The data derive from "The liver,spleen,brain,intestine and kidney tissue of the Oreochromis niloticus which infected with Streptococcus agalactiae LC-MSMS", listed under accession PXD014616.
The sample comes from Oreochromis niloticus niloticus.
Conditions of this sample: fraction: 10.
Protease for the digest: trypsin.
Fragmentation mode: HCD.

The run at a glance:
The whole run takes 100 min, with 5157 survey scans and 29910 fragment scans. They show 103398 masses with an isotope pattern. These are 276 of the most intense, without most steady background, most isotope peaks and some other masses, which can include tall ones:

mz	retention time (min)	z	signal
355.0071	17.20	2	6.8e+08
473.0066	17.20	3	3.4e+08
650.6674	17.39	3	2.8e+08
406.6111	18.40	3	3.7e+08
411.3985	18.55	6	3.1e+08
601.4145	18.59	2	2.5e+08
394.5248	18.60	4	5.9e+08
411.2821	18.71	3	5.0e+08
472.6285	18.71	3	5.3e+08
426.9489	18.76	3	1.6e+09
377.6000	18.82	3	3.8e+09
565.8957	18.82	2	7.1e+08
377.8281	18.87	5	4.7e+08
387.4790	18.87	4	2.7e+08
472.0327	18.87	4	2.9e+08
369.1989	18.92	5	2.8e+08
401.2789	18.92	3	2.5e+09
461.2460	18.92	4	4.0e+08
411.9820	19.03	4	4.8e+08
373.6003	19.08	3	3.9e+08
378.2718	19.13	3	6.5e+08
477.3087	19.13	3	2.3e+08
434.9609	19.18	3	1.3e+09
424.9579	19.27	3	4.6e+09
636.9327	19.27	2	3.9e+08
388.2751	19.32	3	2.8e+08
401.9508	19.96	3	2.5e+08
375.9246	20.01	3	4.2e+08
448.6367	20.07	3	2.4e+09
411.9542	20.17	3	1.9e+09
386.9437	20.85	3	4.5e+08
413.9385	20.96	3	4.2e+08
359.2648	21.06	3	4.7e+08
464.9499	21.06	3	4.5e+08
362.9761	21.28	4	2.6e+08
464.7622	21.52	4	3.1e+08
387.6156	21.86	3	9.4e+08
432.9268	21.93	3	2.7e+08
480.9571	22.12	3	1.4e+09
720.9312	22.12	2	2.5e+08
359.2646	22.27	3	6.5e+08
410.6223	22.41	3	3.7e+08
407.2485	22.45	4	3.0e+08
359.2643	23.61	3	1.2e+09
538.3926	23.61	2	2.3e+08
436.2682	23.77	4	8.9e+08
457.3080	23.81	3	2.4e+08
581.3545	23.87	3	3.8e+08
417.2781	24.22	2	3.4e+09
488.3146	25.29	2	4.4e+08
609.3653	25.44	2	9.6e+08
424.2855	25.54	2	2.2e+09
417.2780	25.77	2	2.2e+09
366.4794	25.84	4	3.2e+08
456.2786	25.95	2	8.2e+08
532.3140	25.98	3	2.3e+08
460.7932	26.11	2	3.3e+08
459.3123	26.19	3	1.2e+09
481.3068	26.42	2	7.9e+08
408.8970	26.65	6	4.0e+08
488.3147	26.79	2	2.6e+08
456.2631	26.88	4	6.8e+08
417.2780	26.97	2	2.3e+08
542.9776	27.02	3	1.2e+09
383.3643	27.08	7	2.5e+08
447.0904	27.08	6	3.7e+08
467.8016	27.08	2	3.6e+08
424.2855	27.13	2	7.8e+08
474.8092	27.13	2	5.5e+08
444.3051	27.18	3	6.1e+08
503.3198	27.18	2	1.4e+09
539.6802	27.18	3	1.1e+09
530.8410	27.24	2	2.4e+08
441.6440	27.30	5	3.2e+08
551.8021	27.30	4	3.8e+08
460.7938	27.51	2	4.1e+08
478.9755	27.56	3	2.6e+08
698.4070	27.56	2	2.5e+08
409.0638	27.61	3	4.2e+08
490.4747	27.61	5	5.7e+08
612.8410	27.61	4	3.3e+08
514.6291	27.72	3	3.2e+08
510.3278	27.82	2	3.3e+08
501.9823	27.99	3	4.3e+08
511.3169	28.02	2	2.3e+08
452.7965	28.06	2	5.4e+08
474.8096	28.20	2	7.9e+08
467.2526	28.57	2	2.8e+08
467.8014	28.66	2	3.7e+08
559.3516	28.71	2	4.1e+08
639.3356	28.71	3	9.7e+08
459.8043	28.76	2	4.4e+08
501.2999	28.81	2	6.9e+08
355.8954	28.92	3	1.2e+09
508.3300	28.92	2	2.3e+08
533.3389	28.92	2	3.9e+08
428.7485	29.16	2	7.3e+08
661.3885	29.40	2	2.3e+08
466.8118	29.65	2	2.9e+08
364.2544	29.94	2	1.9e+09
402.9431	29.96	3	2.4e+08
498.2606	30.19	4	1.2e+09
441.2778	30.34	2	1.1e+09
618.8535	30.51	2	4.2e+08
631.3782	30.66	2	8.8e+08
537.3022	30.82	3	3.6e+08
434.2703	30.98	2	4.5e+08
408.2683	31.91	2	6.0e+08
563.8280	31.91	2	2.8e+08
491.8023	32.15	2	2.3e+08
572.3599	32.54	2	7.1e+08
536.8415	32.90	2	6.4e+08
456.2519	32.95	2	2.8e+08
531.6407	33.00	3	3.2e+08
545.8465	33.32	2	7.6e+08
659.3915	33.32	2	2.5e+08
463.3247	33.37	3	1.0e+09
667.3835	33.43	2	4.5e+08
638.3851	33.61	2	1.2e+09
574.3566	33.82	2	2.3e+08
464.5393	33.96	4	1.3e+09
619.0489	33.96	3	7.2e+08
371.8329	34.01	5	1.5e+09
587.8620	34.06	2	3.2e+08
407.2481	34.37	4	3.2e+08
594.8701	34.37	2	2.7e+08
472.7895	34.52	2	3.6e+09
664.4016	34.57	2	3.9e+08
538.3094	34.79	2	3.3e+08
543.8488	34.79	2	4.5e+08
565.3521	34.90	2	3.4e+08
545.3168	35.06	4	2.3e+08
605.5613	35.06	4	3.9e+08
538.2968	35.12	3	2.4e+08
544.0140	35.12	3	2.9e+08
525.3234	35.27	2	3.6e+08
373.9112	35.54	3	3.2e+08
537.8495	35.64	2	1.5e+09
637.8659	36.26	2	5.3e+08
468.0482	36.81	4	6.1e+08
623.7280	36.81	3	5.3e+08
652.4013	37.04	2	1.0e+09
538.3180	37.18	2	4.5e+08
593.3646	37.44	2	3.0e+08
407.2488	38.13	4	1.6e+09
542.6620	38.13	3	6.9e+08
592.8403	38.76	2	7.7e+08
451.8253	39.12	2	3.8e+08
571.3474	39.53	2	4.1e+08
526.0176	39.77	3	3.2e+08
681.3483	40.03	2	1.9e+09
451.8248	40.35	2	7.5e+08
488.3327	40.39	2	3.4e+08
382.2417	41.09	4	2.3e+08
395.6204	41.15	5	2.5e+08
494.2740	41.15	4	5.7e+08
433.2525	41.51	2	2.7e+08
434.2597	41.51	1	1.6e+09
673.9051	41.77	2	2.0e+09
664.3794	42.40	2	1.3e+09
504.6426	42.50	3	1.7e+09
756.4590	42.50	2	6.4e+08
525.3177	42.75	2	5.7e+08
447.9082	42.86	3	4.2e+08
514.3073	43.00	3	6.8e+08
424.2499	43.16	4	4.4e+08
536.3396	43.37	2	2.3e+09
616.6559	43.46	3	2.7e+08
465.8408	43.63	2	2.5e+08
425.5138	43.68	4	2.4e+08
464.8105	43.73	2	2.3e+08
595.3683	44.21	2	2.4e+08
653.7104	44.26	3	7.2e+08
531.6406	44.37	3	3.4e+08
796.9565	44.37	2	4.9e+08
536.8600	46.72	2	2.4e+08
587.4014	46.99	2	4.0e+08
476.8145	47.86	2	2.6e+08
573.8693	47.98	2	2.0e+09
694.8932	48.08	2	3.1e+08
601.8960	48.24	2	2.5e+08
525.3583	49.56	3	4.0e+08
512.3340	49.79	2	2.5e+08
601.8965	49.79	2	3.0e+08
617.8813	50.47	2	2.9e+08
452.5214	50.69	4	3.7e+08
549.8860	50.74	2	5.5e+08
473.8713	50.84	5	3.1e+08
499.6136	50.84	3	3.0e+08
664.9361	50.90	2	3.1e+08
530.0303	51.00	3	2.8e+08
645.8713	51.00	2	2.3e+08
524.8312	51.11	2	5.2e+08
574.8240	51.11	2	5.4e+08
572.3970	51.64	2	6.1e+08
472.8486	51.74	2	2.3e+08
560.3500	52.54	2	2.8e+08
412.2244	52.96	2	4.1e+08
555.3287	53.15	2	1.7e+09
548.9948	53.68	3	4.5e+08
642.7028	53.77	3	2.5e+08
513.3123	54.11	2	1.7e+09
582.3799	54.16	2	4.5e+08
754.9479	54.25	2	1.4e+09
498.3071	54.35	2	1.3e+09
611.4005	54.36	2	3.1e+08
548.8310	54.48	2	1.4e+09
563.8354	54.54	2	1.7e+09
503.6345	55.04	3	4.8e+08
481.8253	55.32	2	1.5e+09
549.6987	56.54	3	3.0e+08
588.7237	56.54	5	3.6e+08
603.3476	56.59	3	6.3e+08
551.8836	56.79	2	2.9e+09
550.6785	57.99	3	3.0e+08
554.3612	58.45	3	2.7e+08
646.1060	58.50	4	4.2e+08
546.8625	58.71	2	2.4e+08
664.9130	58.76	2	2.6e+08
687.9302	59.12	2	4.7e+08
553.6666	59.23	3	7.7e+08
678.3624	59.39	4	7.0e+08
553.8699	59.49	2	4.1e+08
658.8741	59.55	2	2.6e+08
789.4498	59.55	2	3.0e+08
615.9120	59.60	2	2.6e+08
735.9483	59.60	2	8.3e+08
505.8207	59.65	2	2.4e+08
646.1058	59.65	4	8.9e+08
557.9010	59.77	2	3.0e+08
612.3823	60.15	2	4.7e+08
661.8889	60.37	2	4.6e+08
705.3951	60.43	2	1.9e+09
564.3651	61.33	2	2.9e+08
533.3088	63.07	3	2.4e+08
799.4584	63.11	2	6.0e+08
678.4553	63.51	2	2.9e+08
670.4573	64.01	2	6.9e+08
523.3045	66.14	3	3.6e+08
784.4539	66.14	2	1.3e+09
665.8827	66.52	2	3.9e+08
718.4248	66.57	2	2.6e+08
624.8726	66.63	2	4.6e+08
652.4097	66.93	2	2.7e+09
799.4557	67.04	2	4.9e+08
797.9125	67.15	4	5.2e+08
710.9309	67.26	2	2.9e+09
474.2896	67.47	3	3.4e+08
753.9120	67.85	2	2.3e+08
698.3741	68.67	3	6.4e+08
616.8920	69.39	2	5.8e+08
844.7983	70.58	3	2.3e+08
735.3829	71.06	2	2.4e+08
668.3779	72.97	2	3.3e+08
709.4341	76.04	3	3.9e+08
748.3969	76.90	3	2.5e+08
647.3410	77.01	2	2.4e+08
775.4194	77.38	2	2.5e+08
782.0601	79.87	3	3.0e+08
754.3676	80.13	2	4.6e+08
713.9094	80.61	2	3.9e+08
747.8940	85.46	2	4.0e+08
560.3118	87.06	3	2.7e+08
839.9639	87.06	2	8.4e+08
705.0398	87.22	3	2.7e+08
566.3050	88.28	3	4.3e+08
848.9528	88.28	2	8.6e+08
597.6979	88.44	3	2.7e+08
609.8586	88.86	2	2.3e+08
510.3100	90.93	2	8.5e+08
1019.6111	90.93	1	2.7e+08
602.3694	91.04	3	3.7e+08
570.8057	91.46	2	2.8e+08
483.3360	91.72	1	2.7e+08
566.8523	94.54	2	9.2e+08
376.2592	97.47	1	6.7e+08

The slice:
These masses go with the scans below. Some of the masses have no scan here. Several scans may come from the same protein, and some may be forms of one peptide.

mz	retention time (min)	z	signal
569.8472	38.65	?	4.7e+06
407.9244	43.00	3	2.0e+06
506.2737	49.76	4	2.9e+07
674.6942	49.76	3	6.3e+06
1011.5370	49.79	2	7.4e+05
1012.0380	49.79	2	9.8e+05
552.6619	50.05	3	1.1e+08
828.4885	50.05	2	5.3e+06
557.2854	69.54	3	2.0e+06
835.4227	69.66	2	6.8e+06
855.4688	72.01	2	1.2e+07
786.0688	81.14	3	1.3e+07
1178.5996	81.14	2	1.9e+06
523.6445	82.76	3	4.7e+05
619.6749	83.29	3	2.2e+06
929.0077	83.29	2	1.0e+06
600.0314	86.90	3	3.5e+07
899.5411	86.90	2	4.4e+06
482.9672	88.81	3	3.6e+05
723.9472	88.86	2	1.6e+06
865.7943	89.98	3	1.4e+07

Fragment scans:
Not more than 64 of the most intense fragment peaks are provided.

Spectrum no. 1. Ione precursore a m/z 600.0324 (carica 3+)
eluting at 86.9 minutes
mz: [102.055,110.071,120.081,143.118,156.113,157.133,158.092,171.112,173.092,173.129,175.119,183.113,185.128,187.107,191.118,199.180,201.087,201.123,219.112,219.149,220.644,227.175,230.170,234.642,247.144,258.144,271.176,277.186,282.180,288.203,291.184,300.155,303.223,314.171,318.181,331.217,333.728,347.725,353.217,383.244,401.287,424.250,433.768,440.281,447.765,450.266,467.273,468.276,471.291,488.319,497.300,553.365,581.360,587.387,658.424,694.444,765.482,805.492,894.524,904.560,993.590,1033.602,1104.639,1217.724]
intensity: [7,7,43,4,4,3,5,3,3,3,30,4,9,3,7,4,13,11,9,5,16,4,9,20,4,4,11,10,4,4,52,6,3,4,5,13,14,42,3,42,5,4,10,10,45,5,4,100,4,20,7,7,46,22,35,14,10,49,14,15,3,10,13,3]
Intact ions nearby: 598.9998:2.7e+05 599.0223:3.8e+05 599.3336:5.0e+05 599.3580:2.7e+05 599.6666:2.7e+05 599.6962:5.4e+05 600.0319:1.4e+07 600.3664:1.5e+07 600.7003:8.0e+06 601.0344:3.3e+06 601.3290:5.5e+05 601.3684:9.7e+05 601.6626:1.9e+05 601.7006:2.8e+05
Peak identities:
102.055 immonium E
110.071 immonium H
120.081 immonium F
143.118 int. AV-CO
157.133 int. LA-CO
158.092 y1-NH3
171.112 int. AV
173.092 int. AE-CO
173.129 int. SL-CO
175.119 y1
183.113 int. SL-H2O
185.128 int. LA
187.107 int. VS
191.118 int. FA-CO
199.180 int. LL-CO
201.087 int. AE
201.123 int. SL
219.112 int. FA
219.149 int. VF-CO
227.175 int. LL
230.170 whole tag
234.642 b2++
247.144 int. VF
258.144 int. AVS
271.176 y2-NH3
282.180 b3-H2O++
288.203 y2
291.184 b3++
300.155 int. AEV
303.223 a1
314.171 int. LAE
318.181 int. VFA
331.217 b1
347.725 b4++
383.244 b5++
401.287 y3
440.281 a2
447.765 b6++
450.266 b2-H2O
468.276 b2
471.291 y4-NH3
488.319 y4
497.300 b7++
553.365 a3
581.360 b3
587.387 y5
658.424 y6
694.444 b4
765.482 b5
805.492 y7
894.524 b6
904.560 y8
993.590 b7
1033.602 y9
1104.639 y10
1217.724 y11
Best hit: (tmt)-THLLAEVFAVSLLR, very strong, 99%
From: Arachidonate 12-lipoxygenase, 12R-type (LOC100706043, A0A669FCD5)

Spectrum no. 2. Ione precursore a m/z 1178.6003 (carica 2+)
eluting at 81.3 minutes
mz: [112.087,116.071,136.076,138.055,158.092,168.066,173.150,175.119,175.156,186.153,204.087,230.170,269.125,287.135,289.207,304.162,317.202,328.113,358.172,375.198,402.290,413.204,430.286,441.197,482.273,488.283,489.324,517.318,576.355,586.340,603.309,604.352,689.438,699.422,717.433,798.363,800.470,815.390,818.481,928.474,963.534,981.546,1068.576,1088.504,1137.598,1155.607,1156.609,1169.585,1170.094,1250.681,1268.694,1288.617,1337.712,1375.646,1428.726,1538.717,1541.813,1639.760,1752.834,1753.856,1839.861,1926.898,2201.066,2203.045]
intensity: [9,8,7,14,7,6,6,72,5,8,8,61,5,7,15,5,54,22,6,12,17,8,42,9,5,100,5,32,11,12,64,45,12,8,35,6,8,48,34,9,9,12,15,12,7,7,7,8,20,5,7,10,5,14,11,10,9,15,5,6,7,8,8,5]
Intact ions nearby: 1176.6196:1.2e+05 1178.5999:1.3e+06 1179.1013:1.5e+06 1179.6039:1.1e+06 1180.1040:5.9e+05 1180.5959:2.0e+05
Peak identities:
112.087 immonium R-NH3
136.076 immonium Y
158.092 y1-NH3
175.119 y1
230.170 whole tag
287.135 y2-NH3
289.207 a1
304.162 y2
317.202 b1
328.113 int. PDD
358.172 y3-NH3
375.198 y3
402.290 a2
430.286 b2
441.197 int. IPDD
488.283 y4
489.324 a3
517.318 b3
576.355 a4
586.340 b4-H2O
603.309 y5
604.352 b4
689.438 a5
699.422 b5-H2O
717.433 b5
798.363 y7-NH3
800.470 b6-H2O
815.390 y7
818.481 b6
928.474 y8
963.534 b7-H2O
981.546 b7
1068.576 b8
1088.504 y9
1137.598 b9-H2O
1155.607 b9
1156.609 b9 M+1
1169.585 precursor-H2O++
1170.094 precursor-NH3++
1250.681 b10-H2O
1268.694 b10
1288.617 y11
1375.646 y12
1428.726 b11
1538.717 y13
1541.813 b12
1639.760 y14
1752.834 y15
1839.861 y16
1926.898 y17
Best hit: (tmt)-SLSSLTYSSLC(cam)IPDDIAER, very strong, 99%
From: Arachidonate 12-lipoxygenase, 12R-type (LOC100706043, A0A669FCD5)

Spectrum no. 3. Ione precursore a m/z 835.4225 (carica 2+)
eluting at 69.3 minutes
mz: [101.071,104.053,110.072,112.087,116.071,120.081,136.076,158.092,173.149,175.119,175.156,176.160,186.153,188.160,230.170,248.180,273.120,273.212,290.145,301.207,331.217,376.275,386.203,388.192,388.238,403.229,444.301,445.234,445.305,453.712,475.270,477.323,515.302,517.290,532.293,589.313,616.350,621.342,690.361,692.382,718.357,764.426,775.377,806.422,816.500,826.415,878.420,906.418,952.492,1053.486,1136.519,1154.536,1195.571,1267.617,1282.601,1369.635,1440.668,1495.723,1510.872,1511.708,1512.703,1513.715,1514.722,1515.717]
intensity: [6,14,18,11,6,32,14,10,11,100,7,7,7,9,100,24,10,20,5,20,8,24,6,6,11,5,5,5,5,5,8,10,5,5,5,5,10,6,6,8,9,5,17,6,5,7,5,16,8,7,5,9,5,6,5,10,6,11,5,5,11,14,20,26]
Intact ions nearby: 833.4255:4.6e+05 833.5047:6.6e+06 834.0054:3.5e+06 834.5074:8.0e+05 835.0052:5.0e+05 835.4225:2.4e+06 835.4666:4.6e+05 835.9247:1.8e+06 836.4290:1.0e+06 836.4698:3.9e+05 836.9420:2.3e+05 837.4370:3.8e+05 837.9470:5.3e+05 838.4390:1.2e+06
Peak identities:
104.053 immonium M
112.087 immonium R-NH3
120.081 immonium F
158.092 y1-NH3
175.119 y1
230.170 whole tag
273.120 y2-NH3
273.212 a1
290.145 y2
301.207 b1
386.203 y3-NH3
388.238 b2
403.229 y3
475.270 b3
532.293 b4
589.313 b5
690.361 a6
718.357 b6
764.426 y6
775.377 b7
826.415 precursor-H2O++
878.420 a8
906.418 b8
952.492 y8
1053.486 b9
1136.519 b10-H2O
1154.536 b10
1195.571 y11
1267.617 b11
1282.601 y12
1369.635 y13
1495.723 b13
Best hit: (tmt)-ASSGGEGMFTILDR, very strong, 99%
From: Arachidonate 12-lipoxygenase, 12R-type (LOC100706043, A0A669FCD5)

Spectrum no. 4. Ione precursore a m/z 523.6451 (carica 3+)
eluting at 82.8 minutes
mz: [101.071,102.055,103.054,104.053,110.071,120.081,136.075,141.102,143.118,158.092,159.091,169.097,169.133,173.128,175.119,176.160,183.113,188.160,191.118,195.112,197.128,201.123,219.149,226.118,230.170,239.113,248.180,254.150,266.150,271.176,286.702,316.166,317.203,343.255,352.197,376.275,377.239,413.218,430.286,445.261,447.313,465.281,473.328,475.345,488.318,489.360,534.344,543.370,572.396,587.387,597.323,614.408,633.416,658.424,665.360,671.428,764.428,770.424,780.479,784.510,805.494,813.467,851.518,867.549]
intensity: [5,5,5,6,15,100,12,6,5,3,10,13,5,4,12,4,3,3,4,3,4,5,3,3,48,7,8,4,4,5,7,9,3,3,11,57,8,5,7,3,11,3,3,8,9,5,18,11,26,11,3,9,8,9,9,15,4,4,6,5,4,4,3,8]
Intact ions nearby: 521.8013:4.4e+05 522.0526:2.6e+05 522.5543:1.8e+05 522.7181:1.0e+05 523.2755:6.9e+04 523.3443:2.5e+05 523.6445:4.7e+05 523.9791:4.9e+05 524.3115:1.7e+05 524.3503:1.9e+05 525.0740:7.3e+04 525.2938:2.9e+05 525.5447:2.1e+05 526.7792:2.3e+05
Compared with scan 1, this peptide measures about 229.16 Da lighter. Shared peaks include scan 1's y1, y4, y5, y6 and y7. Moved by the same mass: scan 1's b2 to 239.113, b3 to 352.197, b4 to 465.281, b6 to 665.360, b7 to 764.428.
Peak identities:
102.055 immonium E
110.071 immonium H
120.081 immonium F
158.092 y1-NH3
175.119 y1
239.113 b2
271.176 y2-NH3
352.197 b3
465.281 b4
488.318 y4
587.387 y5
658.424 y6
665.360 b6
764.428 b7
805.494 y7
Best hit: THLLAEVFAVSLLR, very strong, 99%
From: Arachidonate 12-lipoxygenase, 12R-type (LOC100706043, A0A669FCD5)

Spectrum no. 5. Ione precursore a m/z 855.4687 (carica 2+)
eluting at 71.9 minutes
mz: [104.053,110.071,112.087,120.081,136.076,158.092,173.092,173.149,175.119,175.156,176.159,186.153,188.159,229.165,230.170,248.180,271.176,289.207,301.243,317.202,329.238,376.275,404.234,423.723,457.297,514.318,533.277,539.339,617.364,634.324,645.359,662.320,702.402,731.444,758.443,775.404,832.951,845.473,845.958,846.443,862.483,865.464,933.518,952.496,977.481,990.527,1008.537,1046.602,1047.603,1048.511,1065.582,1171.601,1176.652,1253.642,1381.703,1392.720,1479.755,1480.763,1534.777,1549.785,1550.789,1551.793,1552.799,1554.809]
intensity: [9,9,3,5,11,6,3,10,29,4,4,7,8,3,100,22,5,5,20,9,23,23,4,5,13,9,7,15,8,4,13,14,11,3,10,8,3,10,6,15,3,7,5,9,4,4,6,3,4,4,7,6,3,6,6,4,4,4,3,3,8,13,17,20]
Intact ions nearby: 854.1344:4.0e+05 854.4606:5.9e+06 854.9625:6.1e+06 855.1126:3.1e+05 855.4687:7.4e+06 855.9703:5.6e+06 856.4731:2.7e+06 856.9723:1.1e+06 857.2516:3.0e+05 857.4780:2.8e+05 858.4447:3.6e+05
Peak identities:
104.053 immonium M
136.076 immonium Y
230.170 whole tag
301.243 a1
329.238 b1
376.275 y1
457.297 b2
514.318 b3
539.339 y2
617.364 a4
645.359 b4
702.402 y3
758.443 b5
845.473 b6
865.464 y4
952.496 y5
990.527 b7-H2O
1008.537 b7
1065.582 y6
1171.601 b8
1253.642 y8
1381.703 y9
Best hit: (tmt)-VQGMLSYYYK(tmt), very strong, 99%
From: Arachidonate 12-lipoxygenase, 12R-type (LOC100706043, A0A669FCD5)

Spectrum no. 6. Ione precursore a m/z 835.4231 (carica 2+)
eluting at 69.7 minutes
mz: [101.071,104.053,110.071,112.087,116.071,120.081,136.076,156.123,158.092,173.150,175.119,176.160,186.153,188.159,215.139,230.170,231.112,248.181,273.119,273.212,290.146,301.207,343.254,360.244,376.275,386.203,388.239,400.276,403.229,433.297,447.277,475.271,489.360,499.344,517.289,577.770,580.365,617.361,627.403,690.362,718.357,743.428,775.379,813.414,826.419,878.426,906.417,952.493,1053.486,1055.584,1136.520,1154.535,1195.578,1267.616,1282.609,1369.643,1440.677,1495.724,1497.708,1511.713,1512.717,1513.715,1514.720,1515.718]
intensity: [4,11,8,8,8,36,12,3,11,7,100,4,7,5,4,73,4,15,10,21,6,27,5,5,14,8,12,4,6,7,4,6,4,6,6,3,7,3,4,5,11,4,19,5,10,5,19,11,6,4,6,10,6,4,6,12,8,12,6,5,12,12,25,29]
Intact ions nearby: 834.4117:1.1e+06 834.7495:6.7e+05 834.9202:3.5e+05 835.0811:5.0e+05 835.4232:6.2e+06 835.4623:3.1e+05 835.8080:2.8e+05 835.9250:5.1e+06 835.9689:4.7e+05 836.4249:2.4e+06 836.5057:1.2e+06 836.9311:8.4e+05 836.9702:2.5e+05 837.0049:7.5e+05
The same precursor as scan 3 and at about the same time. Shared peaks include that scan's b13, y1, y2, y3, y8, y11, y12 and y13.
Peak identities:
104.053 immonium M
112.087 immonium R-NH3
120.081 immonium F
158.092 y1-NH3
175.119 y1
215.139 int. TI
230.170 whole tag
273.119 y2-NH3
273.212 a1
290.146 y2
301.207 b1
360.244 a2
386.203 y3-NH3
388.239 b2
403.229 y3
447.277 a3
475.271 b3
617.361 y5
690.362 a6
718.357 b6
775.379 b7
826.419 precursor-H2O++
878.426 a8
906.417 b8
952.493 y8
1053.486 b9
1136.520 b10-H2O
1154.535 b10
1195.578 y11
1267.616 b11
1282.609 y12
1369.643 y13
1495.724 b13
Best hit: (tmt)-ASSGGEGMFTILDR, very strong, 99%
From: Arachidonate 12-lipoxygenase, 12R-type (LOC100706043, A0A669FCD5)

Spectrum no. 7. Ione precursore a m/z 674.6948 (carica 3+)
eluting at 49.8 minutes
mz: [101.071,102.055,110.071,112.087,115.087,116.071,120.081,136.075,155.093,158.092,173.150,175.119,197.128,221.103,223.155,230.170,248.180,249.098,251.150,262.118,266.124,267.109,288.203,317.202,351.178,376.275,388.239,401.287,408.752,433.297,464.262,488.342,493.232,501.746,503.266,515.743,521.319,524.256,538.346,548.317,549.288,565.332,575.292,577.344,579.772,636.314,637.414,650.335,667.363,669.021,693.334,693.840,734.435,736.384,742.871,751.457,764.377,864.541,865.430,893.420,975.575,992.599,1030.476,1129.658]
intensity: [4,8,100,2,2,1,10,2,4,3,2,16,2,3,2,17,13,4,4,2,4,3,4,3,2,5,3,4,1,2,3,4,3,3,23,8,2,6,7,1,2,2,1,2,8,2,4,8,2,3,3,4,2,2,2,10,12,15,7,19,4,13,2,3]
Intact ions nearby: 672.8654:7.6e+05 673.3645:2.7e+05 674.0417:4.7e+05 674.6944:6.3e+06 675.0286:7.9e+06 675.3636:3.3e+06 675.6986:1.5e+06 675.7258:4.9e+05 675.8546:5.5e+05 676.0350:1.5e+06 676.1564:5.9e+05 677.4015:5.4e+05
Peak identities:
101.071 immonium Q
102.055 immonium E
110.071 immonium H
112.087 immonium R-NH3
120.081 immonium F
158.092 y1-NH3
175.119 y1
223.155 int. HL-CO
230.170 whole tag
249.098 int. EH-H2O
251.150 int. HL
262.118 int. FN
266.124 int. HQ
267.109 int. EH
288.203 y2
317.202 b1
351.178 int. NVH
388.239 b2
401.287 y3
464.262 int. LNVH
503.266 b3
515.743 b7++
521.319 y4-NH3
538.346 y4
565.332 y9++
579.772 b8++
636.314 b9++
637.414 y5
650.335 b4
669.021 precursor-NH3+++
693.334 b10++
693.840 b10++ M+1
734.435 y6-NH3
736.384 a5
742.871 b11++
751.457 y6
764.377 b5
864.541 y7
865.430 a6
893.420 b6
975.575 y8-NH3
992.599 y8
1030.476 b7
1129.658 y9
Best hit: (tmt)-SADFNEHQLNVHLLR, very strong, 99%
From: Arachidonate 12-lipoxygenase, 12R-type (LOC100706043, A0A669FCD5)

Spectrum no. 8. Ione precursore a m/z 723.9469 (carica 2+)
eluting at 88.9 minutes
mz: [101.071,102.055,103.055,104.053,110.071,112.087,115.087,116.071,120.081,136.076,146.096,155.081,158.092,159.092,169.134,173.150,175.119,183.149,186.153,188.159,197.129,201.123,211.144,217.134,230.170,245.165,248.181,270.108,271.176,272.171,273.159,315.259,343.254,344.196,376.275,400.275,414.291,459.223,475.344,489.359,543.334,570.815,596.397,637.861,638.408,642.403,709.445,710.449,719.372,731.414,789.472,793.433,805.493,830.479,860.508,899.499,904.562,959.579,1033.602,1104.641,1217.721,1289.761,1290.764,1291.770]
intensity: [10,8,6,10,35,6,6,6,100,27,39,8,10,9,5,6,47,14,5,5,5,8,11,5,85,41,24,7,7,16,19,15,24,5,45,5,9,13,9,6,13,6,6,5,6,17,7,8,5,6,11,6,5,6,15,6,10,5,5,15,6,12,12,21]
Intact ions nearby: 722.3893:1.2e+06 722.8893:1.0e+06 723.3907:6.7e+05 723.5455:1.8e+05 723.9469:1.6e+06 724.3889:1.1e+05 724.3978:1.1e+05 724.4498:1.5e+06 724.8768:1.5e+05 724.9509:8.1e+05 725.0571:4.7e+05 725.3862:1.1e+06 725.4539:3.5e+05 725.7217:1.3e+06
Relative to scan 4, this peptide measures about 122.03 Da lighter. Recurring here: that scan's y1 and y7. Moved by the same mass: scan 4's b4 to 343.254 (b1 here), b6 to 543.334 (b3 here), b7 to 642.403 (b4 here).
Peak identities:
102.055 immonium E
112.087 immonium R-NH3
120.081 immonium F
158.092 y1-NH3
175.119 y1
230.170 whole tag
271.176 y2-NH3
315.259 a1
343.254 b1
414.291 b2
543.334 b3
642.403 b4
789.472 b5
805.493 y7
860.508 b6
904.562 y8
959.579 b7
1033.602 y9
1104.641 y10
Best hit: (tmt)-LAEVFAVSLLR, very strong, 99%
From: Arachidonate 12-lipoxygenase, 12R-type (LOC100706043, A0A669FCD5)

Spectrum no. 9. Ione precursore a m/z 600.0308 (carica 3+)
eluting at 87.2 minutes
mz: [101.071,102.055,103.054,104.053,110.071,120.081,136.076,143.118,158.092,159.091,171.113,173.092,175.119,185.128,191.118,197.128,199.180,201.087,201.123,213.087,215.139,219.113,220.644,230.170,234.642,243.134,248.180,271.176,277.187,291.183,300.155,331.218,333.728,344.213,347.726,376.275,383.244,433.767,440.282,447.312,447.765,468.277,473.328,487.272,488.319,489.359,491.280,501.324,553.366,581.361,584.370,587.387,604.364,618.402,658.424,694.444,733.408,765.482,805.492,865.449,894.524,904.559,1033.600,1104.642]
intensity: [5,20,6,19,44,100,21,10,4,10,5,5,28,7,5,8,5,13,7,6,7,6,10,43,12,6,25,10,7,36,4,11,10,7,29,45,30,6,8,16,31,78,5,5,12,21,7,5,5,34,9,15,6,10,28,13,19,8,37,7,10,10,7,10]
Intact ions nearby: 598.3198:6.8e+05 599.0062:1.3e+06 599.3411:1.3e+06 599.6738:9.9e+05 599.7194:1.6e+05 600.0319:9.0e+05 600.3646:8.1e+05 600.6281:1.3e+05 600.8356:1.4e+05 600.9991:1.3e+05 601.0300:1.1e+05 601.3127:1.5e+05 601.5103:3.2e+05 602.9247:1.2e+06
Same precursor as scan 1 and at about the same time. Recurring here: scan 1's y1, y4, y5, y6, y7, y8, y9 and y10.
Peak identities:
102.055 immonium E
110.071 immonium H
120.081 immonium F
143.118 int. AV-CO
158.092 y1-NH3
171.113 int. AV
173.092 int. AE-CO
175.119 y1
185.128 int. LA
191.118 int. FA-CO
201.087 int. AE
201.123 int. SL
219.113 int. FA
230.170 whole tag
234.642 b2++
271.176 y2-NH3
291.183 b3++
300.155 int. AEV
331.218 b1
347.726 b4++
383.244 b5++
440.282 a2
447.765 b6++
468.277 b2
488.319 y4
553.366 a3
581.361 b3
587.387 y5
658.424 y6
694.444 b4
765.482 b5
805.492 y7
894.524 b6
904.559 y8
1033.600 y9
1104.642 y10
Best hit: (tmt)-THLLAEVFAVSLLR, very strong, 99%
From: Arachidonate 12-lipoxygenase, 12R-type (LOC100706043, A0A669FCD5)

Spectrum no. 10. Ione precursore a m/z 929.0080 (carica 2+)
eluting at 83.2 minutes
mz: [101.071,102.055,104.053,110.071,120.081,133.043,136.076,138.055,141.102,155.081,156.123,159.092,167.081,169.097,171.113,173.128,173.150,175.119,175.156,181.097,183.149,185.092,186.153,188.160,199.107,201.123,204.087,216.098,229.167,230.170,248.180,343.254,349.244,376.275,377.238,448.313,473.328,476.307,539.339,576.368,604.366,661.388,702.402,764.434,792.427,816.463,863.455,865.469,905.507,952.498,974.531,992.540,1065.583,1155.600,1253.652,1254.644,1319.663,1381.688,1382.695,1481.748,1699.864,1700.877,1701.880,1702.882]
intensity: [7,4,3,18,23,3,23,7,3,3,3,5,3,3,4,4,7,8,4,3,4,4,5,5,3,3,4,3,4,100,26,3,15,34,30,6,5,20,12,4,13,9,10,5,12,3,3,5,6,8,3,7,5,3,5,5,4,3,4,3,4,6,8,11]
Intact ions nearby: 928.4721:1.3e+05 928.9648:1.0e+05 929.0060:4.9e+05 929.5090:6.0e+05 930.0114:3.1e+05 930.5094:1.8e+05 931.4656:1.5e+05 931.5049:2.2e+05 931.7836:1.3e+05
Against scan 5, this peptide measures about 147.08 Da heavier. Shared peaks include scan 5's y1, y2, y3, y4, y5, y6 and y8. Moved by the same mass: scan 5's b1 to 476.307 (b2 here), b2 to 604.366 (b3 here), b3 to 661.388 (b4 here), b4 to 792.427 (b5 here), b5 to 905.507 (b6 here).
Peak identities:
101.071 immonium Q
104.053 immonium M
120.081 immonium F
136.076 immonium Y
173.128 int. LS-CO
201.123 int. LS
230.170 whole tag
349.244 a1
376.275 y1
377.238 b1
448.313 a2
476.307 b2
539.339 y2
576.368 a3
604.366 b3
661.388 b4
702.402 y3
764.434 a5
792.427 b5
865.469 y4
905.507 b6
952.498 y5
974.531 b7-H2O
992.540 b7
1065.583 y6
1155.600 b8
1253.652 y8
1254.644 y8 M+1
Best hit: (tmt)-FVQGMLSYYYK(tmt), very strong, 99%
From: Arachidonate 12-lipoxygenase, 12R-type (LOC100706043, A0A669FCD5)

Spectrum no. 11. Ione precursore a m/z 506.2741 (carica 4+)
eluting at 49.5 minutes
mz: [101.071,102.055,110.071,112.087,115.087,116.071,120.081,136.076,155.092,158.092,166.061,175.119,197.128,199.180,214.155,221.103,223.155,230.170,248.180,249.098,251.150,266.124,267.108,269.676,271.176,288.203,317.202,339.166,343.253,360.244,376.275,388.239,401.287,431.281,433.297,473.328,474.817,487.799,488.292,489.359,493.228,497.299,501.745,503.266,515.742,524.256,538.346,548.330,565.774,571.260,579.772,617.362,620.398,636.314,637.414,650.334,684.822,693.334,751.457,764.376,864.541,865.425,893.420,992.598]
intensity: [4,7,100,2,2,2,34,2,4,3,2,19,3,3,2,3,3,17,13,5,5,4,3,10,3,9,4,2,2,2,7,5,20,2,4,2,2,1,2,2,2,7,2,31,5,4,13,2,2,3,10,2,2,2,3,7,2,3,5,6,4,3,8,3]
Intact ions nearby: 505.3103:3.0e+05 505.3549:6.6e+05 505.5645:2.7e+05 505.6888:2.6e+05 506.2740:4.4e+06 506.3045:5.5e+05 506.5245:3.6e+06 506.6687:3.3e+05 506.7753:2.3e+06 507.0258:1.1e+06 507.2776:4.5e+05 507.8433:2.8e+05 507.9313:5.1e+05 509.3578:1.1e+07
The same neutral mass as scan 7, at another charge and at about the same time. Recurring here: scan 7's y1, y2, y3, y4, y5, y6, y7 and y8.
Peak identities:
101.071 immonium Q
102.055 immonium E
110.071 immonium H
112.087 immonium R-NH3
120.081 immonium F
158.092 y1-NH3
175.119 y1
223.155 int. HL-CO
230.170 whole tag
249.098 int. EH-H2O
251.150 int. HL
266.124 int. HQ
267.108 int. EH
269.676 y4++
271.176 y2-NH3
288.203 y2
317.202 b1
360.244 a2
388.239 b2
401.287 y3
488.292 y8-NH3++
503.266 b3
515.742 b7++
538.346 y4
571.260 b8-NH3++
579.772 b8++
636.314 b9++
637.414 y5
650.334 b4
684.822 b10-NH3++
693.334 b10++
751.457 y6
764.376 b5
864.541 y7
865.425 a6
893.420 b6
992.598 y8
Best hit: (tmt)-SADFNEHQLNVHLLR, very strong, 99%
From: Arachidonate 12-lipoxygenase, 12R-type (LOC100706043, A0A669FCD5)

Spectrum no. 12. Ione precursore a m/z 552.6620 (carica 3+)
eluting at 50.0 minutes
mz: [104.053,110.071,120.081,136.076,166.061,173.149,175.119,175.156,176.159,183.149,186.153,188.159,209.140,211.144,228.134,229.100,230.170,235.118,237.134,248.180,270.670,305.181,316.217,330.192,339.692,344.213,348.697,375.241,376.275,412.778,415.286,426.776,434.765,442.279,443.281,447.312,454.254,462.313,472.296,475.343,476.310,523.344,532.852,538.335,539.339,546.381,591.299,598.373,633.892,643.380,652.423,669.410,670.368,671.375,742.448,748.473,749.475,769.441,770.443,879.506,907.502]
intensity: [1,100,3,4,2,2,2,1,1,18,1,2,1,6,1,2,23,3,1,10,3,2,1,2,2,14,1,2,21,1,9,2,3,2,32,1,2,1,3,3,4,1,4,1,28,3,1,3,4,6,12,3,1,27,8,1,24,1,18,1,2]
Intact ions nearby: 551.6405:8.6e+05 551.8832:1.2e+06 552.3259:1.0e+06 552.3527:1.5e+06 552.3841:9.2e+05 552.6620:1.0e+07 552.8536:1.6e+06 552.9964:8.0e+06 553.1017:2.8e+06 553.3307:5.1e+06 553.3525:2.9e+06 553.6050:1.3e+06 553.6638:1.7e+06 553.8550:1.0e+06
Peak identities:
104.053 immonium M
110.071 immonium H
136.076 immonium Y
183.149 int. PL-CO
209.140 int. VH-CO
211.144 int. PL
229.100 int. PM
230.170 whole tag
235.118 int. HP
237.134 int. VH
316.217 a1
344.213 b1
375.241 y4++
376.275 y1
415.286 a2
443.281 b2
454.254 b6++
539.339 y2
643.380 a4
652.423 y3
671.375 b4
742.448 a5
749.475 y4
770.443 b5
879.506 a6
907.502 b6
Best hit: (tmt)-NVPMVHPLYK(tmt), very strong, 99%
From: Arachidonate 12-lipoxygenase, 12R-type (LOC100706043, A0A669FCD5)

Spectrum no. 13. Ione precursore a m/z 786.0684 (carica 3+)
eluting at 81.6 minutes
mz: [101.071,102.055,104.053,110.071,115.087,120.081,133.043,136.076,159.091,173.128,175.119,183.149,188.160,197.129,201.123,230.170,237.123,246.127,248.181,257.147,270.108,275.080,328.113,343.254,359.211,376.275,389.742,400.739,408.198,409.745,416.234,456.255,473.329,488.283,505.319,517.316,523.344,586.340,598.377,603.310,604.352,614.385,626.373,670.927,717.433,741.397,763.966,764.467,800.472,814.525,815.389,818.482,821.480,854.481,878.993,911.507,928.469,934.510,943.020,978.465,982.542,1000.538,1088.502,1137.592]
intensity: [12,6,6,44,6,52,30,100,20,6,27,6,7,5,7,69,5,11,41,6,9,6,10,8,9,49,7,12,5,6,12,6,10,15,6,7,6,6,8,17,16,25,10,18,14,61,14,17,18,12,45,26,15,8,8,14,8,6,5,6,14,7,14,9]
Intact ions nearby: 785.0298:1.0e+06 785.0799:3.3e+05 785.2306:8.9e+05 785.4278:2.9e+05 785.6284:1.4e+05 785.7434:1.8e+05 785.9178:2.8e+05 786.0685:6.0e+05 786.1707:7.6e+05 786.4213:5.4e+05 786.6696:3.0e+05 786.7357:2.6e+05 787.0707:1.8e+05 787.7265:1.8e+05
The same neutral mass as scan 2, in a different charge state and at about the same time. The peaks in common include scan 2's b5, b6, y1, y4, y5, y7, y8 and y9.
Peak identities:
102.055 immonium E
133.043 immonium C(cam)
136.076 immonium Y
175.119 y1
230.170 whole tag
328.113 int. PDD
408.198 y7++
488.283 y4
517.316 b3
586.340 b4-H2O
603.310 y5
604.352 b4
717.433 b5
800.472 b6-H2O
815.389 y7
818.482 b6
928.469 y8
1088.502 y9
1137.592 b9-H2O
Best hit: (tmt)-SLSSLTYSSLC(cam)IPDDIAER, very strong, 99%
From: Arachidonate 12-lipoxygenase, 12R-type (LOC100706043, A0A669FCD5)
Further peaks fit a co-eluting peptide: (tmt)-EGPIDLGAC(cam)NQDDWISAVRPVIEK(tmt), 4+, precursor 785.92. Ions: y1 376.275, b2 416.234, y2 505.319, b4 626.373, b5 741.397, y5 814.525, b6 854.481, b7 911.507, b8 982.542

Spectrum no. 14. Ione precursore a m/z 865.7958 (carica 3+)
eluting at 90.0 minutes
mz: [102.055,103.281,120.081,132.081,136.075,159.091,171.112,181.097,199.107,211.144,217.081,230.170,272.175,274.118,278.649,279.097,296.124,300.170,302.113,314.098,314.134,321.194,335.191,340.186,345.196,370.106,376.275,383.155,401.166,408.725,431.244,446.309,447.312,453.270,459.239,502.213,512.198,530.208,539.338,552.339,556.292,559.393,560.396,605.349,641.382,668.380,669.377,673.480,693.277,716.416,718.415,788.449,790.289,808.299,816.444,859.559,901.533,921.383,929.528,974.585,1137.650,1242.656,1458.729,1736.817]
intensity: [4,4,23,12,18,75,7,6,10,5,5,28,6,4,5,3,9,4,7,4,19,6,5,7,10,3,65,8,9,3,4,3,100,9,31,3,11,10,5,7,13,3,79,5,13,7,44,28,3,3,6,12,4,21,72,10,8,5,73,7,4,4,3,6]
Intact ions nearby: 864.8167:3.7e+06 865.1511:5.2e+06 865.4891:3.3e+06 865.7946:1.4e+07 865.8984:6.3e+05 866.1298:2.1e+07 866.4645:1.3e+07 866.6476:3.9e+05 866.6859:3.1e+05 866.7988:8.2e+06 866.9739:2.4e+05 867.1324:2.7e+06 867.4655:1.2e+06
Peak identities:
102.055 immonium E
120.081 immonium F
136.075 immonium Y
159.091 immonium W
171.112 int. PT-CO
181.097 int. PT-H2O
199.107 int. PT
211.144 int. PI
217.081 int. TD
230.170 whole tag
272.175 int. WL-CO
274.118 int. DW-CO
279.097 int. YD
296.124 int. PTD-H2O
300.170 int. WL
302.113 int. DW
314.134 int. PTD
345.196 b1
376.275 y1
401.166 int. PTDS
431.244 a2
447.312 y2
459.239 b2
530.208 int. PTDSE
556.292 b3
560.396 y3
641.382 a4
669.377 b4
673.480 y4
788.449 a5
816.444 b5
859.559 y5
901.533 a6
929.528 b6
974.585 y6
1137.650 y7
1242.656 b9
1458.729 b11
1736.817 b13
Best hit: (tmt)-DNPIFLPTDSEYDWLIAK(tmt), moderate, 65%; or (tmt)-DNPIFLPTDSEYDWLLAK(tmt), very weak, 30%
I/L variants: identical fragment masses.
From: Arachidonate 12-lipoxygenase, 12R-type (LOC100706043, A0A669FCD5)

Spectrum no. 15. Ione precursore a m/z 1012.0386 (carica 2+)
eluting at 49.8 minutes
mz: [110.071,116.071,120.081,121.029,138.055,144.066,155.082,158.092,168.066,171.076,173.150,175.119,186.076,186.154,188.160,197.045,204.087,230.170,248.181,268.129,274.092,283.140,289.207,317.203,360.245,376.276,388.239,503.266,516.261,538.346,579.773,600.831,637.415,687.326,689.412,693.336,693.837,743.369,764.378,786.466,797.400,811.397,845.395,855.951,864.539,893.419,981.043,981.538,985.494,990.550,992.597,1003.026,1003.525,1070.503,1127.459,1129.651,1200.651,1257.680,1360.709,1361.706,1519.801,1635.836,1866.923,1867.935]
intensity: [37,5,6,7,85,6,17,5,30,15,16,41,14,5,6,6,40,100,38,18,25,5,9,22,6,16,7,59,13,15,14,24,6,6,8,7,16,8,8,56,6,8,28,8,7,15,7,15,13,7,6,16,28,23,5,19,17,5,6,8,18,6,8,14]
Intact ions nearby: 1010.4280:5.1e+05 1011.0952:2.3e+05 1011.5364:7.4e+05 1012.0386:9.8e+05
Peak identities:
110.071 immonium H
120.081 immonium F
158.092 y1-NH3
175.119 y1
230.170 whole tag
289.207 a1
317.203 b1
360.245 a2
388.239 b2
503.266 b3
538.346 y4
579.773 b8++
637.415 y5
693.336 b10++
693.837 b10++ M+1
764.378 b5
811.397 b12++
864.539 y7
893.419 b6
992.597 y8
1003.026 precursor-NH3++
1003.525 precursor-NH3++ M+1
1129.651 y9
1519.801 y12
Best hit: (tmt)-SADFNEHQLNVHLLR selected as M+1, very strong, 99%
From: Arachidonate 12-lipoxygenase, 12R-type (LOC100706043, A0A669FCD5)

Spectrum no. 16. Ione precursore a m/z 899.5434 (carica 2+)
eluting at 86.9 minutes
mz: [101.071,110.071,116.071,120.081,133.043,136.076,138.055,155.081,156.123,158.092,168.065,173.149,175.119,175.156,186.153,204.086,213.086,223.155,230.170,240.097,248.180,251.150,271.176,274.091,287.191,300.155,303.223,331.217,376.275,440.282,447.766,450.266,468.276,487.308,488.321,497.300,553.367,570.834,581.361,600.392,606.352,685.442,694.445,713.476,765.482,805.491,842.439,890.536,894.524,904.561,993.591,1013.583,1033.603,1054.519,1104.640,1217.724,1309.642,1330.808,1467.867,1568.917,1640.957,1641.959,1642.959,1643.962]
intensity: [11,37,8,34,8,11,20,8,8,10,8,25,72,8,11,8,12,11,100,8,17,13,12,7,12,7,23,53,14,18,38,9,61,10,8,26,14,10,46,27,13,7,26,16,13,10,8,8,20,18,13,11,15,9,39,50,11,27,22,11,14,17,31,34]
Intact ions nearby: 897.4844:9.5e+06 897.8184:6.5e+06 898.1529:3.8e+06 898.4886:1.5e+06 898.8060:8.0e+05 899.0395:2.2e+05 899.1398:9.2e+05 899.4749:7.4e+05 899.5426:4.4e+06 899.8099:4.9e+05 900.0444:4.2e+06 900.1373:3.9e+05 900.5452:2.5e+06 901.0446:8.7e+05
The same neutral mass as scan 9, at another charge and at about the same time. The peaks in common include scan 9's b5, b6, y1, y4, y7, y8, y9 and y10.
Peak identities:
110.071 immonium H
120.081 immonium F
158.092 y1-NH3
175.119 y1
223.155 int. HL-CO
230.170 whole tag
251.150 int. HL
271.176 y2-NH3
300.155 int. AEV
303.223 a1
331.217 b1
440.282 a2
450.266 b2-H2O
468.276 b2
488.321 y4
497.300 b7++
553.367 a3
570.834 b8++
581.361 b3
606.352 b9++
694.445 b4
765.482 b5
805.491 y7
890.536 precursor-H2O++
894.524 b6
904.561 y8
993.591 b7
1033.603 y9
1104.640 y10
1217.724 y11
1330.808 y12
1467.867 y13
Best hit: (tmt)-THLLAEVFAVSLLR, very strong, 99%
From: Arachidonate 12-lipoxygenase, 12R-type (LOC100706043, A0A669FCD5)

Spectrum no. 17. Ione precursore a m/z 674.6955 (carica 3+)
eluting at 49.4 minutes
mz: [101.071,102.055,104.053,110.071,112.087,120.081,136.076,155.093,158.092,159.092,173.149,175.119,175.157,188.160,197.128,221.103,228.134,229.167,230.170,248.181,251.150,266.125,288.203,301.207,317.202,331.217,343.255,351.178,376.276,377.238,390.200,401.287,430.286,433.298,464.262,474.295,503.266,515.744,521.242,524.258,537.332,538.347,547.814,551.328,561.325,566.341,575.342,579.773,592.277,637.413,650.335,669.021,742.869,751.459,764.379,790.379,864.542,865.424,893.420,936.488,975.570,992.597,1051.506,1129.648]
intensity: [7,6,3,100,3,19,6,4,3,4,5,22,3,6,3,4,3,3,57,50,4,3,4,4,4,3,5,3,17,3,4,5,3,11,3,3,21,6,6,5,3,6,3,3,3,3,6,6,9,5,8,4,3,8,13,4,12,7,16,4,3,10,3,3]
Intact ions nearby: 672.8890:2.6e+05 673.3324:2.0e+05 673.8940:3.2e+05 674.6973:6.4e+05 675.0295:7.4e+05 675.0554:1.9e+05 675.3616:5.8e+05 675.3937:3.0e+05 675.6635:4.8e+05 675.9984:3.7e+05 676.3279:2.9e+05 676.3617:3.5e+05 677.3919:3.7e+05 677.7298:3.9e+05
The same precursor as scan 7 and at about the same time. The peaks in common include that scan's y2, y3, y4, y5, y6, y7, y8 and y9.
Peak identities:
101.071 immonium Q
102.055 immonium E
110.071 immonium H
112.087 immonium R-NH3
120.081 immonium F
158.092 y1-NH3
175.119 y1
228.134 int. LN
230.170 whole tag
251.150 int. HL
266.125 int. HQ
288.203 y2
317.202 b1
351.178 int. NVH
401.287 y3
464.262 int. LNVH
503.266 b3
515.744 b7++
538.347 y4
579.773 b8++
637.413 y5
650.335 b4
669.021 precursor-NH3+++
742.869 b11++
751.459 y6
764.379 b5
864.542 y7
865.424 a6
893.420 b6
975.570 y8-NH3
992.597 y8
1129.648 y9
Best hit: (tmt)-SADFNEHQLNVHLLR, very strong, 99%
From: Arachidonate 12-lipoxygenase, 12R-type (LOC100706043, A0A669FCD5)

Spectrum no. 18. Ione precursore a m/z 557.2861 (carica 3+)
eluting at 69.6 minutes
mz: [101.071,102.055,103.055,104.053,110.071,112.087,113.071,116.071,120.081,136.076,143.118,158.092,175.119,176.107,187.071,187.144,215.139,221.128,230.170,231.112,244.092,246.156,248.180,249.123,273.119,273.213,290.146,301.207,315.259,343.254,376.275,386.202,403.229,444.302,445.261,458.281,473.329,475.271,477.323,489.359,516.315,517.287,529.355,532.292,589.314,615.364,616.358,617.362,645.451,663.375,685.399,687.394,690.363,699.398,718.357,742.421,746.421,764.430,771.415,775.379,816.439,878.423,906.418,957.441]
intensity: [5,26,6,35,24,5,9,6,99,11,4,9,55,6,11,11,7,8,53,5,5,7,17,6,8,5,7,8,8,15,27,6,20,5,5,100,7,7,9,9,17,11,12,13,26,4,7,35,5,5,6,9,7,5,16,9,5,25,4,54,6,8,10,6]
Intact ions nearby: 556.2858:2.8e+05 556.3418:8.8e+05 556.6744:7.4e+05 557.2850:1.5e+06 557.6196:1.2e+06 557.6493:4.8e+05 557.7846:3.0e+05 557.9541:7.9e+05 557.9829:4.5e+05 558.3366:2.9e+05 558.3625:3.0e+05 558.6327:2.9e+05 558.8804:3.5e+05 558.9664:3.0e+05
The same neutral mass as scan 6, at another charge and at about the same time. Shared peaks include that scan's b3, b6, b7, b8, y1, y2, y3 and y5.
Peak identities:
102.055 immonium E
104.053 immonium M
112.087 immonium R-NH3
120.081 immonium F
158.092 y1-NH3
175.119 y1
187.071 int. GE
187.144 int. TI-CO
215.139 int. TI
221.128 int. FT-CO
230.170 whole tag
231.112 int. FT-H2O
244.092 int. GGE
249.123 int. FT
273.119 y2-NH3
273.213 a1
290.146 y2
301.207 b1
386.202 y3-NH3
403.229 y3
475.271 b3
516.315 y4
532.292 b4
589.314 b5
617.362 y5
690.363 a6
718.357 b6
746.421 y6-H2O
764.430 y6
775.379 b7
878.423 a8
906.418 b8
Best hit: (tmt)-ASSGGEGMFTILDR, very strong, 99%
From: Arachidonate 12-lipoxygenase, 12R-type (LOC100706043, A0A669FCD5)

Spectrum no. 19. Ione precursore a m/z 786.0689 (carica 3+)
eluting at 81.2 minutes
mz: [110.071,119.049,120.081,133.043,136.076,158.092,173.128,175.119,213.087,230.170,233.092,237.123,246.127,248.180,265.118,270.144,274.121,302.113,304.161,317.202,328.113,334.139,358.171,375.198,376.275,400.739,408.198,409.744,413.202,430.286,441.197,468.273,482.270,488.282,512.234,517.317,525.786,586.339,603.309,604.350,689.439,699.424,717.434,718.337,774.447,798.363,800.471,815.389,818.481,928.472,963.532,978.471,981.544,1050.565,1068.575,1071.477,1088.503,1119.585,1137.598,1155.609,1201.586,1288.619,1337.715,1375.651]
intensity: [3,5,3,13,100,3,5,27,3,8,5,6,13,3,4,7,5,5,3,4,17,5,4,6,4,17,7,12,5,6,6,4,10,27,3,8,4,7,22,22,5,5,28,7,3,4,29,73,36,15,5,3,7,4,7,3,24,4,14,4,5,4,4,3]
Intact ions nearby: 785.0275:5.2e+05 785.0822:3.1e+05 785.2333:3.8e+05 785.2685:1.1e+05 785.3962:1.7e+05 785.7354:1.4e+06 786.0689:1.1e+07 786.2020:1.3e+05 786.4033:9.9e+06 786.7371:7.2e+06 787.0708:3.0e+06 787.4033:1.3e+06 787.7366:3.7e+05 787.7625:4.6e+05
Same neutral mass as scan 2, at another charge and at about the same time. Recurring here: that scan's y3, y4, y5, y7, y8, y9, y11 and y12.
Peak identities:
133.043 immonium C(cam)
136.076 immonium Y
158.092 y1-NH3
175.119 y1
213.087 int. PD
230.170 whole tag
237.123 int. TY-CO
246.127 int. LC(cam)-CO
265.118 int. TY
274.121 int. LC(cam)
304.161 y2
317.202 b1
328.113 int. PDD
358.171 y3-NH3
375.198 y3
408.198 y7++
430.286 b2
441.197 int. IPDD
488.282 y4
512.234 int. PDDIA
517.317 b3
586.339 b4-H2O
603.309 y5
604.350 b4
689.439 a5
699.424 b5-H2O
717.434 b5
718.337 y6
798.363 y7-NH3
800.471 b6-H2O
815.389 y7
818.481 b6
928.472 y8
963.532 b7-H2O
981.544 b7
1050.565 b8-H2O
1068.575 b8
1071.477 y9-NH3
1088.503 y9
1137.598 b9-H2O
1155.609 b9
1201.586 y10
1288.619 y11
1375.651 y12
Best hit: (tmt)-SLSSLTYSSLC(cam)IPDDIAER, very strong, 99%
From: Arachidonate 12-lipoxygenase, 12R-type (LOC100706043, A0A669FCD5)

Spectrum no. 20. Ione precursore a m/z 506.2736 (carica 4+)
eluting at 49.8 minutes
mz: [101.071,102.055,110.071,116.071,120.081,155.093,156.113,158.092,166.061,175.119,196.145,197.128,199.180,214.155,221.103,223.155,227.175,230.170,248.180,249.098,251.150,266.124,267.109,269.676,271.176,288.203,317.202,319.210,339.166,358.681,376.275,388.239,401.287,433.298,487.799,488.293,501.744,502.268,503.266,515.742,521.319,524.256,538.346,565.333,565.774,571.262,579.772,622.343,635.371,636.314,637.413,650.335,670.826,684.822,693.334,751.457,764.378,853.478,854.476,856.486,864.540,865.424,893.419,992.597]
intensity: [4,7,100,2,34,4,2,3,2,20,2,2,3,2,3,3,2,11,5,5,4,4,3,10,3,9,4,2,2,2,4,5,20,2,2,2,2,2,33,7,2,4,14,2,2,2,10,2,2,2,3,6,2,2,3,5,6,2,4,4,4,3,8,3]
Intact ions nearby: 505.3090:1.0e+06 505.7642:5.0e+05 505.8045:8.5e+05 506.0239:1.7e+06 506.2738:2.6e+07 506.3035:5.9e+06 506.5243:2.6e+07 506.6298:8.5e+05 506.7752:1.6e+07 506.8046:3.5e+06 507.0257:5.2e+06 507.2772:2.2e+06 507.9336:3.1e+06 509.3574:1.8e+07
Same neutral mass as scan 17, in a different charge state and at about the same time. Shared peaks include that scan's y1, y2, y3, y4, y5, y6, y7 and y8.
Peak identities:
101.071 immonium Q
102.055 immonium E
110.071 immonium H
120.081 immonium F
158.092 y1-NH3
175.119 y1
199.180 int. LL-CO
223.155 int. HL-CO
227.175 int. LL
230.170 whole tag
249.098 int. EH-H2O
251.150 int. HL
266.124 int. HQ
267.109 int. EH
269.676 y4++
271.176 y2-NH3
288.203 y2
317.202 b1
319.210 y5++
388.239 b2
401.287 y3
488.293 y8-NH3++
503.266 b3
515.742 b7++
521.319 y4-NH3
538.346 y4
565.333 y9++
571.262 b8-NH3++
579.772 b8++
622.343 a4
636.314 b9++
637.413 y5
650.335 b4
684.822 b10-NH3++
693.334 b10++
751.457 y6
764.378 b5
864.540 y7
865.424 a6
893.419 b6
992.597 y8
Best hit: (tmt)-SADFNEHQLNVHLLR, very strong, 99%
From: Arachidonate 12-lipoxygenase, 12R-type (LOC100706043, A0A669FCD5)

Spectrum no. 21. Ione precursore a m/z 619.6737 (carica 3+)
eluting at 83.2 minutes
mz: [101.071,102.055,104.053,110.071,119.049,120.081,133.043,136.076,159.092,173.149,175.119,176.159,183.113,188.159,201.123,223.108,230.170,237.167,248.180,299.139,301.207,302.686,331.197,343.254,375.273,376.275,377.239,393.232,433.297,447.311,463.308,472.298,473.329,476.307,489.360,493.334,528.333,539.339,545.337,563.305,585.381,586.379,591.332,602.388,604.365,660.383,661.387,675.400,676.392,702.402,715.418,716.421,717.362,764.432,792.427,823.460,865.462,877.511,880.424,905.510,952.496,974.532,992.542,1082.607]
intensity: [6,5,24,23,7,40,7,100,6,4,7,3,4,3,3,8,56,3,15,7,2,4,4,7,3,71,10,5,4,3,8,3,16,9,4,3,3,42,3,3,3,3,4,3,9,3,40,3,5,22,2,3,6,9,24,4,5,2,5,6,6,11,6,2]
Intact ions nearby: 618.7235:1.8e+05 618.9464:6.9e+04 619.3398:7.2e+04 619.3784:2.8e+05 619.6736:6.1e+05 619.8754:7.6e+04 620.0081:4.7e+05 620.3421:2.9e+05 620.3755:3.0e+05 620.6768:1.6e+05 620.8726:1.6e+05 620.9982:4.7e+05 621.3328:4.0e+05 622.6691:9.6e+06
Same neutral mass as scan 10, in a different charge state and at about the same time. The peaks in common include that scan's b5, b6, b7, y1, y2, y3, y4 and y5.
Peak identities:
101.071 immonium Q
104.053 immonium M
120.081 immonium F
136.076 immonium Y
183.113 int. LS-H2O
201.123 int. LS
230.170 whole tag
376.275 y1
377.239 b1
476.307 b2
539.339 y2
604.365 b3
661.387 b4
702.402 y3
764.432 a5
792.427 b5
865.462 y4
877.511 a6
905.510 b6
952.496 y5
974.532 b7-H2O
992.542 b7
Best hit: (tmt)-FVQGMLSYYYK(tmt), very strong, 99%
From: Arachidonate 12-lipoxygenase, 12R-type (LOC100706043, A0A669FCD5)

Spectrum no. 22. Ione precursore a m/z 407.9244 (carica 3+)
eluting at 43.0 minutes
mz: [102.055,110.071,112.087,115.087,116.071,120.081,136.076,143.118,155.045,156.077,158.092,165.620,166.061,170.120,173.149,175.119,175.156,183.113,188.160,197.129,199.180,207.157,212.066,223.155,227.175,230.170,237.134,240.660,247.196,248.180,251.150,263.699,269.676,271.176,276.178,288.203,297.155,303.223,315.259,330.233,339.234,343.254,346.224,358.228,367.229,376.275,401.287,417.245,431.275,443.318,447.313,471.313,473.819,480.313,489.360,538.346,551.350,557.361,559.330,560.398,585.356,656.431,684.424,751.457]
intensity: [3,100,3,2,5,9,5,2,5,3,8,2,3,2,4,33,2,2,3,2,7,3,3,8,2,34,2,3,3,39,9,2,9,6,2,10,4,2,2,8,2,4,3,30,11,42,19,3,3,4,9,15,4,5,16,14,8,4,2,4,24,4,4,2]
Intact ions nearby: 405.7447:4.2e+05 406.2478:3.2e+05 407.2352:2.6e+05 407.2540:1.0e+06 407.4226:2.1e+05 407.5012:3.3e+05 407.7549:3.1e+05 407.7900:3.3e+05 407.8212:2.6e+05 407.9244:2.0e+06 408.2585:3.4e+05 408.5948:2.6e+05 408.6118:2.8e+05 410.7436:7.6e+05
Relative to scan 7, the neutral mass is about 800.31 Da lighter. Shared peaks include that scan's y1, y2, y3, y4 and y6.
Peak identities:
110.071 immonium H
112.087 immonium R-NH3
158.092 y1-NH3
175.119 y1
199.180 int. LL-CO
223.155 int. HL-CO
227.175 int. LL
230.170 whole tag
237.134 int. VH
251.150 int. HL
269.676 y4++
271.176 y2-NH3
288.203 y2
330.233 a1
358.228 b1
401.287 y3
443.318 a2
471.313 b2
538.346 y4
557.361 a3
585.356 b3
656.431 a4
684.424 b4
751.457 y6
Best hit: (tmt)-QLNVHLLR, very strong, 99%
From: Arachidonate 12-lipoxygenase, 12R-type (LOC100706043, A0A669FCD5)

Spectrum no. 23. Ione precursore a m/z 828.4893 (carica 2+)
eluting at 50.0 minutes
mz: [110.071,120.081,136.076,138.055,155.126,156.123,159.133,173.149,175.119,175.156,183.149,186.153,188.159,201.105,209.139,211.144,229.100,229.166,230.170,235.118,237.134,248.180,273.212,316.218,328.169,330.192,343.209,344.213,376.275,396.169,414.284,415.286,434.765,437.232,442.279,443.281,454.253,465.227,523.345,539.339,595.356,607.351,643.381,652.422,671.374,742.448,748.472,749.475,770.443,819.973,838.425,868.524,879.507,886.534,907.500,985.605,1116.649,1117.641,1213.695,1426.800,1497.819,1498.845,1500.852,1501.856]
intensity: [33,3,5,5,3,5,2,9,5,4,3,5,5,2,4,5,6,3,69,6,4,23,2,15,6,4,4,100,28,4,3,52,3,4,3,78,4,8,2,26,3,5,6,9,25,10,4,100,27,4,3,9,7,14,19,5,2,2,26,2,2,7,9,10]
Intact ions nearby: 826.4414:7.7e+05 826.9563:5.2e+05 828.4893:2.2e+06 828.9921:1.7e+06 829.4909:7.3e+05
The same neutral mass as scan 12, at another charge and at about the same time. The peaks in common include scan 12's b4, b5, b6, b6++, y1, y2, y3 and y4.
Peak identities:
110.071 immonium H
136.076 immonium Y
183.149 int. PL-CO
201.105 int. PM-CO
209.139 int. VH-CO
211.144 int. PL
229.100 int. PM
230.170 whole tag
235.118 int. HP
237.134 int. VH
316.218 a1
328.169 int. VPM
344.213 b1
376.275 y1
415.286 a2
443.281 b2
454.253 b6++
465.227 int. PMVH
539.339 y2
607.351 y8++
643.381 a4
652.422 y3
671.374 b4
742.448 a5
749.475 y4
770.443 b5
819.973 precursor-NH3++
879.507 a6
886.534 y5
907.500 b6
985.605 y6
1116.649 y7
1117.641 b8
1213.695 y8
Best hit: (tmt)-NVPMVHPLYK(tmt), very strong, 99%
From: Arachidonate 12-lipoxygenase, 12R-type (LOC100706043, A0A669FCD5)

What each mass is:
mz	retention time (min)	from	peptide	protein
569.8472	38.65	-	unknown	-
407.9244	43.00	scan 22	(tmt)-QLNVHLLR	Arachidonate 12-lipoxygenase, 12R-type (A0A669FCD5)
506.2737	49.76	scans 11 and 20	(tmt)-SADFNEHQLNVHLLR	Arachidonate 12-lipoxygenase, 12R-type (A0A669FCD5)
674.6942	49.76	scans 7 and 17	(tmt)-SADFNEHQLNVHLLR	Arachidonate 12-lipoxygenase, 12R-type (A0A669FCD5)
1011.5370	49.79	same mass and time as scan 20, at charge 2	(tmt)-SADFNEHQLNVHLLR	Arachidonate 12-lipoxygenase, 12R-type (A0A669FCD5)
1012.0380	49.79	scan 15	(tmt)-SADFNEHQLNVHLLR selected as M+1	Arachidonate 12-lipoxygenase, 12R-type (A0A669FCD5)
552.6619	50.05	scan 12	(tmt)-NVPMVHPLYK(tmt)	Arachidonate 12-lipoxygenase, 12R-type (A0A669FCD5)
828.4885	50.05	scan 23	(tmt)-NVPMVHPLYK(tmt)	Arachidonate 12-lipoxygenase, 12R-type (A0A669FCD5)
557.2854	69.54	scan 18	(tmt)-ASSGGEGMFTILDR	Arachidonate 12-lipoxygenase, 12R-type (A0A669FCD5)
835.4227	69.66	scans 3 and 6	(tmt)-ASSGGEGMFTILDR	Arachidonate 12-lipoxygenase, 12R-type (A0A669FCD5)
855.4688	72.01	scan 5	(tmt)-VQGMLSYYYK(tmt)	Arachidonate 12-lipoxygenase, 12R-type (A0A669FCD5)
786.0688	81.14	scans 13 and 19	(tmt)-SLSSLTYSSLC(cam)IPDDIAER	Arachidonate 12-lipoxygenase, 12R-type (A0A669FCD5)
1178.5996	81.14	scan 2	(tmt)-SLSSLTYSSLC(cam)IPDDIAER	Arachidonate 12-lipoxygenase, 12R-type (A0A669FCD5)
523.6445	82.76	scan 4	THLLAEVFAVSLLR	Arachidonate 12-lipoxygenase, 12R-type (A0A669FCD5)
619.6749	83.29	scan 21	(tmt)-FVQGMLSYYYK(tmt)	Arachidonate 12-lipoxygenase, 12R-type (A0A669FCD5)
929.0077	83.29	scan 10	(tmt)-FVQGMLSYYYK(tmt)	Arachidonate 12-lipoxygenase, 12R-type (A0A669FCD5)
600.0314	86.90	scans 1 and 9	(tmt)-THLLAEVFAVSLLR	Arachidonate 12-lipoxygenase, 12R-type (A0A669FCD5)
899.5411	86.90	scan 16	(tmt)-THLLAEVFAVSLLR	Arachidonate 12-lipoxygenase, 12R-type (A0A669FCD5)
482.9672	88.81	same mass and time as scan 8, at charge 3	(tmt)-LAEVFAVSLLR	Arachidonate 12-lipoxygenase, 12R-type (A0A669FCD5)
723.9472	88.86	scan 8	(tmt)-LAEVFAVSLLR	Arachidonate 12-lipoxygenase, 12R-type (A0A669FCD5)
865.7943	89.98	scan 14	(tmt)-DNPIFLPTDSEYDWLIAK(tmt) (I or L uncertain)	Arachidonate 12-lipoxygenase, 12R-type (A0A669FCD5)

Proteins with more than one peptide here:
- Scans 1, 2, 3, 4, 5, 6, 7, 8, 9, 10, 11, 12, 13, 14, 15, 16, 17, 18, 19, 20, 21, 22 and 23: 10 peptides of Arachidonate 12-lipoxygenase, 12R-type (LOC100706043, A0A669FCD5). These scans cover residues 334-351, 356-394, 425-457 and 481-491 of its 670 residues.